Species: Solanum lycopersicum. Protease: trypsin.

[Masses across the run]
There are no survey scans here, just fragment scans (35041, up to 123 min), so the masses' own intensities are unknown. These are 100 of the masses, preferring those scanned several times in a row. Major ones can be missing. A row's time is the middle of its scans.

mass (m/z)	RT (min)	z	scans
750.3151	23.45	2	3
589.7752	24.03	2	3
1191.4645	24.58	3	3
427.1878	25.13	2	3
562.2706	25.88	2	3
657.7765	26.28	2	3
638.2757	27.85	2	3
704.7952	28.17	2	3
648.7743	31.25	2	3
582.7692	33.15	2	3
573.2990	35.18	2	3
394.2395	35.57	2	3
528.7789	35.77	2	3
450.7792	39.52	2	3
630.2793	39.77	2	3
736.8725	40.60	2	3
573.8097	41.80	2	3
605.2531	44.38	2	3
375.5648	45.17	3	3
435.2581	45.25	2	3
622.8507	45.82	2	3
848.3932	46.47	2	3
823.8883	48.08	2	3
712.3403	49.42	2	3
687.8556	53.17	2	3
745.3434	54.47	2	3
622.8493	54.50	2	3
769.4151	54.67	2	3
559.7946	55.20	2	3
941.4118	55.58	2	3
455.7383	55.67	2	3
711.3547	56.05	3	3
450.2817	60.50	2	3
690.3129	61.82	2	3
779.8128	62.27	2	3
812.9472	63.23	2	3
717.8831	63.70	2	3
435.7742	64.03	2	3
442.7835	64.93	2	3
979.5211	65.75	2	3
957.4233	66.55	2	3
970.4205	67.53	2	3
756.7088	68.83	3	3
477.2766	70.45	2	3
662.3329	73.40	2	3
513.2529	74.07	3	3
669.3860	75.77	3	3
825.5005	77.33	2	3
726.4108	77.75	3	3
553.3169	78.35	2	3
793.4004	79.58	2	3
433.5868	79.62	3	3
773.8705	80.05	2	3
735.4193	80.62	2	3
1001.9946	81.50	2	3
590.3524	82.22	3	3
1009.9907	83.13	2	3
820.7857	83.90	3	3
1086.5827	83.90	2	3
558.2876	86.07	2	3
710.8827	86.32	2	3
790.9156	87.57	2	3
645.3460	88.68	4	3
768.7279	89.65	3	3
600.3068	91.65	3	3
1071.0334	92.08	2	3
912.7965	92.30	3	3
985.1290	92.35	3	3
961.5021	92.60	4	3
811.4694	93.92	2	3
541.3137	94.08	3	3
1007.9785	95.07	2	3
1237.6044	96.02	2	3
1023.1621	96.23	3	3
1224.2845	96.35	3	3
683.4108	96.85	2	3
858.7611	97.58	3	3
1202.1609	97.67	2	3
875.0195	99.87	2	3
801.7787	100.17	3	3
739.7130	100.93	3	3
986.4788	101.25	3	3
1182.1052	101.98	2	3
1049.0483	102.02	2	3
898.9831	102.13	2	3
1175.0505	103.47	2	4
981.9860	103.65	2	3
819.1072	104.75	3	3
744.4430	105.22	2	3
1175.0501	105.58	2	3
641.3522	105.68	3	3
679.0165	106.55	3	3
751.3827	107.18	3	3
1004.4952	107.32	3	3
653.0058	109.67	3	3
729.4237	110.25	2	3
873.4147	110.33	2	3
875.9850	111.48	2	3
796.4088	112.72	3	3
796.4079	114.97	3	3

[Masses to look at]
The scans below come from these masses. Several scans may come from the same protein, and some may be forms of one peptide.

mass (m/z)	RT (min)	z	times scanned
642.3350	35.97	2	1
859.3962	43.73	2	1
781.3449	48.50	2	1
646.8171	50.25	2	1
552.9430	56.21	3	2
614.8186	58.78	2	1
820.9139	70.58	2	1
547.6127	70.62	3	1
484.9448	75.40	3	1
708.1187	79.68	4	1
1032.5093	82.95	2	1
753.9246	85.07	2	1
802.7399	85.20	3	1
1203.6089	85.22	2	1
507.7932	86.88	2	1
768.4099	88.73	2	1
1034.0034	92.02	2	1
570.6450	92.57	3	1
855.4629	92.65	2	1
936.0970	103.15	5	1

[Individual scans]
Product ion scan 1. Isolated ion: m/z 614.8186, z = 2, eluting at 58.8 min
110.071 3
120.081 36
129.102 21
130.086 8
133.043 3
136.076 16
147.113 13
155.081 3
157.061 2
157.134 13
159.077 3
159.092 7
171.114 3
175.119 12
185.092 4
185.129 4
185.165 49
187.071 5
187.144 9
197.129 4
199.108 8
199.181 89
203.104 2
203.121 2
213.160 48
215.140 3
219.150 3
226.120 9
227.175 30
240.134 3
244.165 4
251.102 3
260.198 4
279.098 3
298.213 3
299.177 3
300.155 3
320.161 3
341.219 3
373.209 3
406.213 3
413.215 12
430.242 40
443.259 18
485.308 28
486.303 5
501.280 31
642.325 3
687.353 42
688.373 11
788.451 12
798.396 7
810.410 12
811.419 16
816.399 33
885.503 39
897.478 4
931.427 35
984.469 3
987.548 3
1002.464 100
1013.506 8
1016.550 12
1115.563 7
Interpreted peaks: 157.134: int IA-CO, 159.077: int AS, 159.092: imm(W), 175.119: y1, 185.129: int IA, 187.071: int AD, 199.181: a2, 227.175: b2, 240.134: int APA, 298.213: b3, 300.155: int IAD, 413.215: y4-NH3, 430.242: y4, 501.280: y5, 687.353: y6, 798.396: y7-H2O, 816.399: y7, 931.427: y8, 1002.464: y9
Peptide: LIADEWAPASR, probability 0.99
Source protein: N-acyl-aliphatic-L-amino acid amidohydrolase (LOC543751, A0A3Q7EV39)
Looks chimeric with: IVMPTTTPQIK [z=2] - 147.113: y1, 213.160: b2, 260.198: y2, 485.308: y4, 788.451: y7, 885.503: y8, 1016.550: y9

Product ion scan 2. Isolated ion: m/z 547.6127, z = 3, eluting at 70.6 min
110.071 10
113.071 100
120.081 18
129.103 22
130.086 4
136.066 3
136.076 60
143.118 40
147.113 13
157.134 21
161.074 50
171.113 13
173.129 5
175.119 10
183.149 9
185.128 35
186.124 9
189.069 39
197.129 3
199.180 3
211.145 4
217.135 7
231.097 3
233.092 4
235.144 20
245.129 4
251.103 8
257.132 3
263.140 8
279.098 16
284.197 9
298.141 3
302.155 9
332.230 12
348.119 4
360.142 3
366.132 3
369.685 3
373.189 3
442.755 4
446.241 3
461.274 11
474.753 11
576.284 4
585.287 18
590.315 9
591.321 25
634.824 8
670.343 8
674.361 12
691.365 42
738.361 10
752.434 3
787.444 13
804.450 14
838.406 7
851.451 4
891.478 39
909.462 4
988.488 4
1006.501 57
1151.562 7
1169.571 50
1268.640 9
Interpreted peaks: 129.103: y1-H2O, 130.086: y1-NH3, 136.076: imm(Y), 143.118: int AV-CO, 147.113: y1, 157.134: int LA-CO, 161.074: a2, 171.113: int AV, 185.128: int LA, 186.124: int GK, 189.069: b2, 231.097: int TE, 235.144: int VY-CO, 251.103: int YD-CO, 263.140: int VY, 279.098: int YD, 284.197: int LAV, 302.155: b3, 332.230: y3, 348.119: int YDS-H2O, 360.142: int TEE, 366.132: int YDS, 373.189: b4, 446.241: y8²⁺, 461.274: y4, 576.284: y10-H2O²⁺, 585.287: y10²⁺, 590.315: y5, 634.824: y11²⁺, 670.343: y12²⁺, 691.365: y6, 804.450: y7, 891.478: y8, 988.488: y9-H2O, 1006.501: y9, 1151.562: y10-H2O, 1169.571: y10, 1268.640: y11
Peptide: GMLAVYDSLTEEGKK, probability 0.99
Source protein: Ketol-acid reductoisomerase, chloroplastic (A0A3Q7HC76)

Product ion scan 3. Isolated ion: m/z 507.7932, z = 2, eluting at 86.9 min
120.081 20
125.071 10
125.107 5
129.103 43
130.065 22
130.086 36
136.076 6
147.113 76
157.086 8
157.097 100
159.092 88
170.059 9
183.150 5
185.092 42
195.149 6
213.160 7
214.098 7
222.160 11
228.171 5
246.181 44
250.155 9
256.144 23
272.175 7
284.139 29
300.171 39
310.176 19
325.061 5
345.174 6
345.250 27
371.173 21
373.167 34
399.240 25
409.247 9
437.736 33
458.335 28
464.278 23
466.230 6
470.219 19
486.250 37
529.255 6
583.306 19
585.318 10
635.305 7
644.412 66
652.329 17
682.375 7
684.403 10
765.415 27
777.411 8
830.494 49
Interpreted peaks: 129.103: y1-H2O, 130.086: y1-NH3, 147.113: y1, 157.097: a2, 159.092: imm(W), 185.092: b2, 213.160: int LV, 228.171: y2-H2O, 246.181: y2, 256.144: int PW-CO, 272.175: int WL-CO, 284.139: int PW, 300.171: int WL, 345.174: int WW-CO, 345.250: y3, 371.173: b3, 373.167: int WW, 399.240: int WLV, 458.335: y4, 464.278: y7²⁺, 470.219: int PWW, 486.250: int WWL, 583.306: int PWWL, 585.318: int WWLV, 644.412: y5, 652.329: b5-H2O, 682.375: int PWWLV, 830.494: y6
Peptide: SPWWLVVK, probability 0.99
Source protein: N-acyl-aliphatic-L-amino acid amidohydrolase (LOC543751, A0A3Q7EV39)

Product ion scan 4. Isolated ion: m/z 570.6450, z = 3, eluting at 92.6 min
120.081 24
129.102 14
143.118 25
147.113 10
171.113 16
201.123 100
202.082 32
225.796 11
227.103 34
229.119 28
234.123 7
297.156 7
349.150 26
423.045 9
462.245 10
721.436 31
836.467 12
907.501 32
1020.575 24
Interpreted peaks: 120.081: imm(F), 129.102: y1-H2O, 147.113: y1, 201.123: a2, 202.082: int SN, 229.119: b2, 349.150: int SNF, 462.245: int PVHGA, 721.436: y7, 836.467: y8, 907.501: y9, 1020.575: y10
Peptide: DLISNFLADPVHGAIK, probability 0.90
Source protein: Ketol-acid reductoisomerase, chloroplastic (A0A3Q7HC76)

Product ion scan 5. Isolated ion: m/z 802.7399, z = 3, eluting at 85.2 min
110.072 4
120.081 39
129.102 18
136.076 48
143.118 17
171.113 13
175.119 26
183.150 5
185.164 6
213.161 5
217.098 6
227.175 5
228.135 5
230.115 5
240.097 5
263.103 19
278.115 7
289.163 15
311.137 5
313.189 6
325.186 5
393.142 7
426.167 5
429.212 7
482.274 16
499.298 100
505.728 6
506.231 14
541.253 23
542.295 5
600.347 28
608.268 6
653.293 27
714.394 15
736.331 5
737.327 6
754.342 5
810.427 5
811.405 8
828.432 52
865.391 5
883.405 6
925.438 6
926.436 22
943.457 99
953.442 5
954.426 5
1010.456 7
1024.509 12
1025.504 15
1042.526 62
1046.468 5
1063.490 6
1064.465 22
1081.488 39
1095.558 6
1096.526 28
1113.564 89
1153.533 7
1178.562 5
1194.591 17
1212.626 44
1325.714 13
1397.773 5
Interpreted peaks: 120.081: imm(F), 136.076: imm(Y), 143.118: int VA-CO, 171.113: int VA, 175.119: y1, 185.164: int LV-CO, 213.161: int LV, 228.135: int NL, 230.115: int TQ, 263.103: b2, 278.115: int YN, 289.163: y2, 313.189: int QAL, 325.186: int PIN, 393.142: int DYN, 426.167: b3, 429.212: int TQQA, 482.274: y4-NH3, 499.298: y4, 600.347: y5, 653.293: b5, 714.394: y6, 736.331: b6-H2O, 754.342: b6, 810.427: y7-H2O, 811.405: y7-NH3, 828.432: y7, 925.438: y8-H2O, 926.436: y8-NH3, 943.457: y8, 1010.456: b8, 1024.509: y9-H2O, 1025.504: y9-NH3, 1042.526: y9, 1063.490: b9-H2O, 1064.465: b9-NH3, 1081.488: b9, 1095.558: y10-H2O, 1096.526: y10-NH3, 1113.564: y10, 1194.591: b10, 1212.626: y11, 1325.714: y12
Peptide: FDYNLTQQALVAVDNNTPINR, probability 0.99
Source protein: Ketol-acid reductoisomerase, chloroplastic (A0A3Q7HC76)

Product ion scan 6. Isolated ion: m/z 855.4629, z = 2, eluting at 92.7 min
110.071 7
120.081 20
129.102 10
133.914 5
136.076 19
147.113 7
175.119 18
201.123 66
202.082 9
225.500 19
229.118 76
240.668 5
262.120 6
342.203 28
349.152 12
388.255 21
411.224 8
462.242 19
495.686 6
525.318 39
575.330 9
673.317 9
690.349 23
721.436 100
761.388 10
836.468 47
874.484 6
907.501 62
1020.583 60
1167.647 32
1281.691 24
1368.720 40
Same neutral mass as scan 4, at another charge and at about the same time. Recurring here: scan 4's b2, y1, y7, y8, y9 and y10.
Interpreted peaks: 110.071: imm(H), 120.081: imm(F), 129.102: y1-H2O, 147.113: y1, 201.123: a2, 202.082: int SN, 229.118: b2, 262.120: int NF, 342.203: b3, 349.152: int SNF, 388.255: y4, 411.224: b4-H2O, 462.242: int PVHGA, 525.318: y5, 575.330: y11-H2O²⁺, 673.317: b6-NH3, 690.349: b6, 721.436: y7, 836.468: y8, 874.484: b8, 907.501: y9, 1020.583: y10, 1167.647: y11, 1281.691: y12, 1368.720: y13
Peptide: DLISNFLADPVHGAIK, probability 0.99
Source protein: Ketol-acid reductoisomerase, chloroplastic (A0A3Q7HC76)

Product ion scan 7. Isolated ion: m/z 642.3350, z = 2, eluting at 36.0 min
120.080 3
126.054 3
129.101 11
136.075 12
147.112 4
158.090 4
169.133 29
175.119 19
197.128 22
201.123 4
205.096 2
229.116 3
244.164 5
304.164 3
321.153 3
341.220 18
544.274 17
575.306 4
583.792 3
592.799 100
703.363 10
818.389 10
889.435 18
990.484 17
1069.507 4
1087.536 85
Interpreted peaks: 158.090: y1-NH3, 169.133: a2, 175.119: y1, 197.128: b2, 201.123: int SL, 304.164: y2, 544.274: y10²⁺, 575.306: y5, 583.792: y11-H2O²⁺, 592.799: y11²⁺, 703.363: y6, 818.389: y7, 889.435: y8, 990.484: y9, 1087.536: y10
Peptide: VPPTADQASLER, probability 0.99
Source protein: N-acyl-aliphatic-L-amino acid amidohydrolase (LOC543751, A0A3Q7EV39)

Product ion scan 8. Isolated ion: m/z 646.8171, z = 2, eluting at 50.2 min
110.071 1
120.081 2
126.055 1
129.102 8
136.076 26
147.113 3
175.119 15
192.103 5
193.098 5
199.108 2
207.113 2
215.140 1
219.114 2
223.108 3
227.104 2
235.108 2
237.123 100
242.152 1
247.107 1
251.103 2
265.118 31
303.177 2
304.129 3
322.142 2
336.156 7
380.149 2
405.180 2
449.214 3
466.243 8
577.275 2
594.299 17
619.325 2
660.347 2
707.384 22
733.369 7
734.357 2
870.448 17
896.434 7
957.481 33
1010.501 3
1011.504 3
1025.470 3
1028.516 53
Interpreted peaks: 136.076: imm(Y), 175.119: y1, 207.113: int YA-CO, 223.108: int SY-CO, 235.108: int YA, 237.123: a2, 242.152: int IQ, 247.107: b2-H2O, 251.103: int SY, 265.118: b2, 303.177: y2, 304.129: int YAS-H2O, 322.142: int YAS, 336.156: b3, 405.180: b4-H2O, 449.214: y3-NH3, 466.243: y3, 577.275: y4-NH3, 594.299: y4, 707.384: y5, 870.448: y6, 957.481: y7, 1010.501: y8-H2O, 1011.504: y8-H2O iso1, 1028.516: y8
Peptide: TYASYIQYQR, probability 0.99
Source protein: N-acyl-aliphatic-L-amino acid amidohydrolase (LOC543751, A0A3Q7EV39)
Looks chimeric with: GGGPEYNAEMLR [z=2] - 619.325: y5, 733.369: y6, 896.434: y7, 1025.470: y8

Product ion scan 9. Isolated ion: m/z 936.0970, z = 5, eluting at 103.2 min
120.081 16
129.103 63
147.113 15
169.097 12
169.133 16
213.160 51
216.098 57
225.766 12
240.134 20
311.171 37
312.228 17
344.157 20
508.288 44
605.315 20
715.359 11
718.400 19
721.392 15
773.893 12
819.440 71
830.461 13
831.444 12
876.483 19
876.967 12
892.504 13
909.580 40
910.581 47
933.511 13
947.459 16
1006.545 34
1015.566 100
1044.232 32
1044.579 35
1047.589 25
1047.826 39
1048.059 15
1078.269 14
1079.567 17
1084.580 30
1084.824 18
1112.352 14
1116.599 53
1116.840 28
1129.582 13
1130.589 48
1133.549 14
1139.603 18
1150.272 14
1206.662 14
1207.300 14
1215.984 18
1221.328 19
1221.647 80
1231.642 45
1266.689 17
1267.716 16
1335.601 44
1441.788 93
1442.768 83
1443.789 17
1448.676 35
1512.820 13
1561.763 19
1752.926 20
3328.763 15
Interpreted peaks: none
Peptide: unidentified

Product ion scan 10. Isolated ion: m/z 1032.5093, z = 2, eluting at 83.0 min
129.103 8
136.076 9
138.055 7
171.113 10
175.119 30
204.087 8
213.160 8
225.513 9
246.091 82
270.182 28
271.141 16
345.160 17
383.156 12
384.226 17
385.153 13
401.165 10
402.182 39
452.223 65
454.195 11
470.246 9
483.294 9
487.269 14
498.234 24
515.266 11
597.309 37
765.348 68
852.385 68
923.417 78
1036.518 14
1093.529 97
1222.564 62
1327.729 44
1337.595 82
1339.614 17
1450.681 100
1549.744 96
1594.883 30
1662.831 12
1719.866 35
Interpreted peaks: 136.076: imm(Y), 171.113: int GI, 175.119: y1, 213.160: int IV, 246.091: b2, 270.182: int VGI, 271.141: int NVG, 345.160: b3, 384.226: int NVGI, 385.153: b4-NH3, 401.165: int SPTD, 402.182: b4, 452.223: y3, 487.269: a5, 498.234: b5-NH3, 515.266: b5, 597.309: b6-NH3, 765.348: y6, 852.385: y7, 923.417: y8, 1036.518: y9, 1093.529: y10, 1222.564: y11, 1337.595: y12, 1450.681: y13, 1549.744: y14, 1662.831: y15, 1719.866: y16
Peptide: MNVGIVLDEGLASPTDNYR, probability 0.98
Source protein: N-acyl-aliphatic-L-amino acid amidohydrolase (LOC543751, A0A3Q7EV39)

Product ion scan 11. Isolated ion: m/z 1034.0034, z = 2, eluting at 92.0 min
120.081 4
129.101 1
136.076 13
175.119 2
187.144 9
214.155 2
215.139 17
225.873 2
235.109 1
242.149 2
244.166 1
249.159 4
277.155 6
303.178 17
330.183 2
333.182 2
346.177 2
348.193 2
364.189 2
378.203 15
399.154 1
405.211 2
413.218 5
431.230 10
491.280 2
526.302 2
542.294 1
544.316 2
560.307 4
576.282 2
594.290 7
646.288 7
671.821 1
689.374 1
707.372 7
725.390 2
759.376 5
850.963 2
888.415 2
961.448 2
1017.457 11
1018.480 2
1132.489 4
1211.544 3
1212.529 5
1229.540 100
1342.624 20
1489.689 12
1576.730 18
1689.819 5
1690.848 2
Interpreted peaks: 120.081: imm(F), 136.076: imm(Y), 175.119: y1, 187.144: a2, 215.139: b2, 235.109: int SF, 249.159: int LY-CO, 277.155: int LY, 303.178: y3, 330.183: int LSF-H2O, 346.177: int YLS-H2O, 348.193: int LSF, 364.189: int YLS, 378.203: b3, 491.280: b4, 560.307: b5-H2O, 646.288: y7, 671.821: y13²⁺, 707.372: b6-H2O, 725.390: b6, 759.376: y8, 888.415: y9, 1017.457: y10, 1132.489: y11, 1211.544: y12-H2O, 1212.529: y12-NH3, 1229.540: y12, 1342.624: y13, 1489.689: y14, 1576.730: y15, 1689.819: y16
Peptide: TLYLSFLPDEEIGGNDGAR, probability 0.99
Source protein: N-acyl-aliphatic-L-amino acid amidohydrolase (LOC543751, A0A3Q7EV39)

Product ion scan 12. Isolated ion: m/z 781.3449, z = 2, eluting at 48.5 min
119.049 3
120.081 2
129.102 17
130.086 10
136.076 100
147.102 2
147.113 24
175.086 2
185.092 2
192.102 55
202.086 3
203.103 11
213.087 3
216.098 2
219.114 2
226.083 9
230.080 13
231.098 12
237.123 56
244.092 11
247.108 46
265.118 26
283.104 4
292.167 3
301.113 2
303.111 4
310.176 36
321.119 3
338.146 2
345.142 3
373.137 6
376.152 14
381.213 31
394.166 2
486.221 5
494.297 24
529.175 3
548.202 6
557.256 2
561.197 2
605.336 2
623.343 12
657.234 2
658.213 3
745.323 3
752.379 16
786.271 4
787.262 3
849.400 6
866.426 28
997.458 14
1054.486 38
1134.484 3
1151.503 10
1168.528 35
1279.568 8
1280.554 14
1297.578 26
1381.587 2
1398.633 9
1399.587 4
Interpreted peaks: 129.102: y1-H2O, 130.086: y1-NH3, 136.076: imm(Y), 147.113: y1, 203.103: int TE-CO, 213.087: int TE-H2O, 216.098: int EN-CO, 226.083: int EN-H2O, 231.098: int TE, 237.123: a2, 244.092: int EN, 247.108: b2-H2O, 265.118: b2, 283.104: int ENG-H2O, 292.167: y2-H2O, 301.113: int ENG, 303.111: int NGM, 310.176: y2, 345.142: int TEN, 373.137: int NEE, 376.152: b3-H2O, 381.213: y3, 394.166: b3, 486.221: int NEEL, 494.297: y4, 548.202: b5-NH3, 605.336: y5-H2O, 623.343: y5, 752.379: y6, 849.400: y7-NH3, 866.426: y7, 997.458: y8, 1054.486: y9, 1151.503: y10-NH3, 1168.528: y10, 1279.568: y11-H2O, 1280.554: y11-NH3, 1297.578: y11, 1381.587: y12-NH3, 1398.633: y12
Peptide: YTENGMNEELAYK, probability 0.99
Source protein: Ketol-acid reductoisomerase, chloroplastic (A0A3Q7HC76)

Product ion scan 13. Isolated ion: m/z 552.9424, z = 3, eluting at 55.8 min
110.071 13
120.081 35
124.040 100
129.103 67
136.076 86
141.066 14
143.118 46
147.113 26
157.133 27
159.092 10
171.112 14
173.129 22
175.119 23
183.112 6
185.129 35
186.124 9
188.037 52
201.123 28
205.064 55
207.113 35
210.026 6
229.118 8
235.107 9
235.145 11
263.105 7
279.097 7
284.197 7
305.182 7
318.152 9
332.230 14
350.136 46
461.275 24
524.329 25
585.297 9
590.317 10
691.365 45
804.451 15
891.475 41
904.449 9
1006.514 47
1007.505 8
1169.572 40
Against scan 2, this peptide measures about 15.99 Da heavier. Shared peaks include that scan's y4, y5, y6, y7, y8, y9, y10 and y10²⁺. Shifted by that mass: that scan's b2 to 205.064, b3 to 318.152.
Interpreted peaks: 129.103: y1-H2O, 136.076: imm(Y), 141.066: b2-CH4SO, 147.113: y1, 205.064: b2, 284.197: int LAV, 318.152: b3, 332.230: y3, 461.275: y4, 585.297: y10²⁺, 590.317: y5, 691.365: y6, 804.451: y7, 891.475: y8, 1006.514: y9, 1169.572: y10
Peptide: GM[Oxidation]LAVYDSLTEEGKK, probability 0.99
Source protein: Ketol-acid reductoisomerase, chloroplastic (A0A3Q7HC76)

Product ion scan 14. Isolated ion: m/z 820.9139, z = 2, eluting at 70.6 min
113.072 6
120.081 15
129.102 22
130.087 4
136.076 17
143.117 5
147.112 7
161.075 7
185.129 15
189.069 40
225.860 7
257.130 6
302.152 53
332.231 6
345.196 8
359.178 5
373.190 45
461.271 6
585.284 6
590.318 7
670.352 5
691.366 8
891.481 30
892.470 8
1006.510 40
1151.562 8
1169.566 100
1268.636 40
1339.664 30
The same neutral mass as scan 2, in a different charge state and at about the same time. Recurring here: that scan's y5, y6, y8, y9, y10, y10²⁺, y11 and y12²⁺.
Interpreted peaks: 129.102: y1-H2O, 130.087: y1-NH3, 136.076: imm(Y), 147.112: y1, 161.075: a2, 185.129: int LA, 189.069: b2, 302.152: b3, 332.231: y3, 345.196: a4, 373.190: b4, 461.271: y4, 585.284: y10²⁺, 590.318: y5, 670.352: y12²⁺, 691.366: y6, 891.481: y8, 1006.510: y9, 1151.562: y10-H2O, 1169.566: y10, 1268.636: y11, 1339.664: y12
Peptide: GMLAVYDSLTEEGKK, probability 0.99
Source protein: Ketol-acid reductoisomerase, chloroplastic (A0A3Q7HC76)

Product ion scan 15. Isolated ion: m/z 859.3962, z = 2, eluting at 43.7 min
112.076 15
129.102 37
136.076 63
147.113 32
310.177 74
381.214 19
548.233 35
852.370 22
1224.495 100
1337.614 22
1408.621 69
Against scan 12, this peptide measures about 156.10 Da heavier. Recurring here: that scan's y1, y2 and y3.
Interpreted peaks: 129.102: y1-H2O, 136.076: imm(Y), 147.113: y1, 310.177: y2, 381.214: y3, 548.233: b9²⁺, 852.370: b7, 1224.495: b10, 1408.621: b12
Peptide: RYTENGMNEELAYK, probability 0.90
Source protein: Ketol-acid reductoisomerase, chloroplastic (A0A3Q7HC76)

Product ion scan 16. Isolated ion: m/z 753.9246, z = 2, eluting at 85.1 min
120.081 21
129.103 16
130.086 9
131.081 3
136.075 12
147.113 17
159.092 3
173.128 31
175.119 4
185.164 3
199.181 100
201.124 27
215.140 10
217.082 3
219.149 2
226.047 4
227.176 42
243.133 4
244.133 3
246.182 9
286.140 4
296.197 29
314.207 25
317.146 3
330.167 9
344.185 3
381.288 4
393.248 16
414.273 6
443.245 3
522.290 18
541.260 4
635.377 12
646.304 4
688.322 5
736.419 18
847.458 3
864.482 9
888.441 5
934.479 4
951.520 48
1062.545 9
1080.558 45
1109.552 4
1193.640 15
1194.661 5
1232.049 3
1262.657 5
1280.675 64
Interpreted peaks: 120.081: imm(F), 129.103: y1-H2O, 130.086: y1-NH3, 147.113: y1, 173.128: int LS-CO, 199.181: a2, 201.124: int LS, 215.140: int TL, 217.082: int ES, 227.176: b2, 243.133: int LE, 246.182: y2, 296.197: b3-H2O, 314.207: b3, 317.146: int SQT, 330.167: int SLE, 344.185: int TLE, 393.248: y3, 522.290: y4, 635.377: y5, 736.419: y6, 847.458: y7-NH3, 864.482: y7, 951.520: y8, 1062.545: y9-H2O, 1080.558: y9, 1193.640: y10, 1262.657: y11-H2O, 1280.675: y11
Peptide: LLSLESQTLEFVK, probability 0.99
Source protein: N-acyl-aliphatic-L-amino acid amidohydrolase (LOC543751, A0A3Q7EV39)

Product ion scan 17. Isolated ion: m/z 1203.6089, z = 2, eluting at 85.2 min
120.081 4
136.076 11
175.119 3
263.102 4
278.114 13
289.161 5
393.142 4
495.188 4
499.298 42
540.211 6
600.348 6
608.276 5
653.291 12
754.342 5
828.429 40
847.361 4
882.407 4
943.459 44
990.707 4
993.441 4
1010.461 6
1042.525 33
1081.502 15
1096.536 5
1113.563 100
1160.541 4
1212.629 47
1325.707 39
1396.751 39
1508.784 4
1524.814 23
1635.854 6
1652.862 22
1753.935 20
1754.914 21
Same neutral mass as scan 5, in a different charge state and at about the same time. Recurring here: scan 5's y4, y5, y7, y8, y9, y10, y11 and y12.
Interpreted peaks: 120.081: imm(F), 136.076: imm(Y), 175.119: y1, 263.102: b2, 278.114: int YN, 289.161: y2, 393.142: int DYN, 499.298: y4, 540.211: b4, 600.348: y5, 653.291: b5, 754.342: b6, 828.429: y7, 882.407: b7, 943.459: y8, 993.441: b8-NH3, 1010.461: b8, 1042.525: y9, 1081.502: b9, 1096.536: y10-NH3, 1113.563: y10, 1212.629: y11, 1325.707: y12, 1396.751: y13, 1524.814: y14, 1635.854: y15-NH3, 1652.862: y15, 1753.935: y16
Peptide: FDYNLTQQALVAVDNNTPINR, probability 0.99
Source protein: Ketol-acid reductoisomerase, chloroplastic (A0A3Q7HC76)

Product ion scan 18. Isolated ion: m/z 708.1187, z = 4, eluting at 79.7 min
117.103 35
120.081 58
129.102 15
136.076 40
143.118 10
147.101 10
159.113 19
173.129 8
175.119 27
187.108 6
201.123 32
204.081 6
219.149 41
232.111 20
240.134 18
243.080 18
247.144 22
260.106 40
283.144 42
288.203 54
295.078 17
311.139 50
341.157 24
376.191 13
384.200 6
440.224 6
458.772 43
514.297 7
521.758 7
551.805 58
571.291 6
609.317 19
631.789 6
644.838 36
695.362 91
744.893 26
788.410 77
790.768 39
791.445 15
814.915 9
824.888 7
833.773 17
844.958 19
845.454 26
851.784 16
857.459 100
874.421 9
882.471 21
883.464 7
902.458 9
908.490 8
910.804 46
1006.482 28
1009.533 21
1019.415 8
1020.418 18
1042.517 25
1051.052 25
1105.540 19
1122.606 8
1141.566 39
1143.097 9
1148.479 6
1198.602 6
Interpreted peaks: 120.081: imm(F), 159.113: int SV-CO, 173.129: int TV-CO, 175.119: y1, 187.108: int SV, 201.123: int TV, 219.149: int FV-CO, 232.111: a2, 247.144: int FV, 260.106: b2, 288.203: y2, 458.772: y7²⁺, 514.297: y4, 551.805: y9²⁺, 571.291: b10²⁺, 609.317: y10²⁺, 644.838: y11²⁺, 695.362: y12²⁺, 744.893: y13²⁺, 788.410: y14²⁺, 790.768: y21³⁺, 833.773: y22³⁺, 844.958: y15²⁺, 845.454: y15²⁺ iso1, 857.459: y23³⁺, 902.458: y16²⁺, 910.804: y24³⁺, 1051.052: y19²⁺, 1141.566: b10, 1198.602: b22-NH3²⁺
Peptide: VC[Carbamidomethyl]AELRPTVDISVTADADFVRPELR, probability 0.99
Source protein: Ketol-acid reductoisomerase, chloroplastic (A0A3Q7HC76)

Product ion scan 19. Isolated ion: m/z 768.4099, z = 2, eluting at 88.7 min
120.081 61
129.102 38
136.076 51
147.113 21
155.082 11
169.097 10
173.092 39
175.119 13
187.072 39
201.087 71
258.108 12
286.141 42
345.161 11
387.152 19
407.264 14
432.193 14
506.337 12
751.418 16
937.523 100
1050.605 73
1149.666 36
Interpreted peaks: 120.081: imm(F), 129.102: y1-H2O, 147.113: y1, 173.092: a2, 187.072: int EG, 201.087: b2, 258.108: b3, 286.141: int GEV, 345.161: int VNM, 387.152: b4, 407.264: y3, 432.193: int SVNM, 506.337: y4, 751.418: y6, 937.523: y8, 1050.605: y9, 1149.666: y10
Peptide: AEGEVISVNMVFLK, probability 0.99
Source protein: N-acyl-aliphatic-L-amino acid amidohydrolase (LOC543751, A0A3Q7EV39)

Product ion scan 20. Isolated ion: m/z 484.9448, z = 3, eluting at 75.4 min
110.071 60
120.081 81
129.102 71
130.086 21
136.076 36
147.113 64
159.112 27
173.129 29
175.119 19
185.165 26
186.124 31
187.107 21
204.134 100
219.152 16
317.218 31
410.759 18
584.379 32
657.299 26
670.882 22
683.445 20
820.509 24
Interpreted peaks: 110.071: imm(H), 120.081: imm(F), 129.102: y1-H2O, 130.086: y1-NH3, 147.113: y1, 159.112: y3²⁺, 173.129: a2, 186.124: y2-H2O, 187.107: y2-NH3, 204.134: y2, 317.218: y3, 410.759: y8²⁺, 584.379: y6, 683.445: y7, 820.509: y8
Peptide: ISVDAFHVGPIIGK, probability 0.90
Source protein: C3H1-type domain-containing protein (LOC101267206, A0A3Q7FL70)

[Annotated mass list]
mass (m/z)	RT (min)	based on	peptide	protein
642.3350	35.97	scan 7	VPPTADQASLER	N-acyl-aliphatic-L-amino acid amidohydrolase (A0A3Q7EV39)
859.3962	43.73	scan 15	RYTENGMNEELAYK	Ketol-acid reductoisomerase, chloroplastic (A0A3Q7HC76)
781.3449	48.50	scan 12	YTENGMNEELAYK	Ketol-acid reductoisomerase, chloroplastic (A0A3Q7HC76)
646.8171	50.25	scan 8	TYASYIQYQR	N-acyl-aliphatic-L-amino acid amidohydrolase (A0A3Q7EV39)
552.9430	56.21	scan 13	GM[Oxidation]LAVYDSLTEEGKK	Ketol-acid reductoisomerase, chloroplastic (A0A3Q7HC76)
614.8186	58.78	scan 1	LIADEWAPASR	N-acyl-aliphatic-L-amino acid amidohydrolase (A0A3Q7EV39)
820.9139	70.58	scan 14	GMLAVYDSLTEEGKK	Ketol-acid reductoisomerase, chloroplastic (A0A3Q7HC76)
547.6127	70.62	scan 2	GMLAVYDSLTEEGKK	Ketol-acid reductoisomerase, chloroplastic (A0A3Q7HC76)
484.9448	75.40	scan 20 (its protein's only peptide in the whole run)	ISVDAFHVGPIIGK	C3H1-type domain-containing protein (A0A3Q7FL70) (rests on one peptide)
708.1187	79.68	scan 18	VC[Carbamidomethyl]AELRPTVDISVTADADFVRPELR	Ketol-acid reductoisomerase, chloroplastic (A0A3Q7HC76)
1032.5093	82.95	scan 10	MNVGIVLDEGLASPTDNYR	N-acyl-aliphatic-L-amino acid amidohydrolase (A0A3Q7EV39)
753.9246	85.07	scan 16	LLSLESQTLEFVK	N-acyl-aliphatic-L-amino acid amidohydrolase (A0A3Q7EV39)
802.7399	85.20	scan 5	FDYNLTQQALVAVDNNTPINR	Ketol-acid reductoisomerase, chloroplastic (A0A3Q7HC76)
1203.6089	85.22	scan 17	FDYNLTQQALVAVDNNTPINR	Ketol-acid reductoisomerase, chloroplastic (A0A3Q7HC76)
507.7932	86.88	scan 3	SPWWLVVK	N-acyl-aliphatic-L-amino acid amidohydrolase (A0A3Q7EV39)
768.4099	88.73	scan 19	AEGEVISVNMVFLK	N-acyl-aliphatic-L-amino acid amidohydrolase (A0A3Q7EV39)
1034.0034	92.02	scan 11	TLYLSFLPDEEIGGNDGAR	N-acyl-aliphatic-L-amino acid amidohydrolase (A0A3Q7EV39)
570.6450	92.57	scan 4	DLISNFLADPVHGAIK	Ketol-acid reductoisomerase, chloroplastic (A0A3Q7HC76)
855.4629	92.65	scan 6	DLISNFLADPVHGAIK	Ketol-acid reductoisomerase, chloroplastic (A0A3Q7HC76)
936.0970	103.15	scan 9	unknown	-

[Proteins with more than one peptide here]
- Scans 1, 3, 7, 8, 10, 11, 16 and 19: 8 peptides of N-acyl-aliphatic-L-amino acid amidohydrolase (LOC543751, A0A3Q7EV39). These scans cover residues 65-77, 160-178, 189-207, 214-221, 265-278, 304-326 and 431-440 of its 448 residues.
- Scans 2, 4, 5, 6, 12, 13, 14, 15, 17 and 18: 6 peptides of Ketol-acid reductoisomerase, chloroplastic (A0A3Q7HC76). These scans cover residues 342-355, 373-387 and 537-598 of its 602 residues.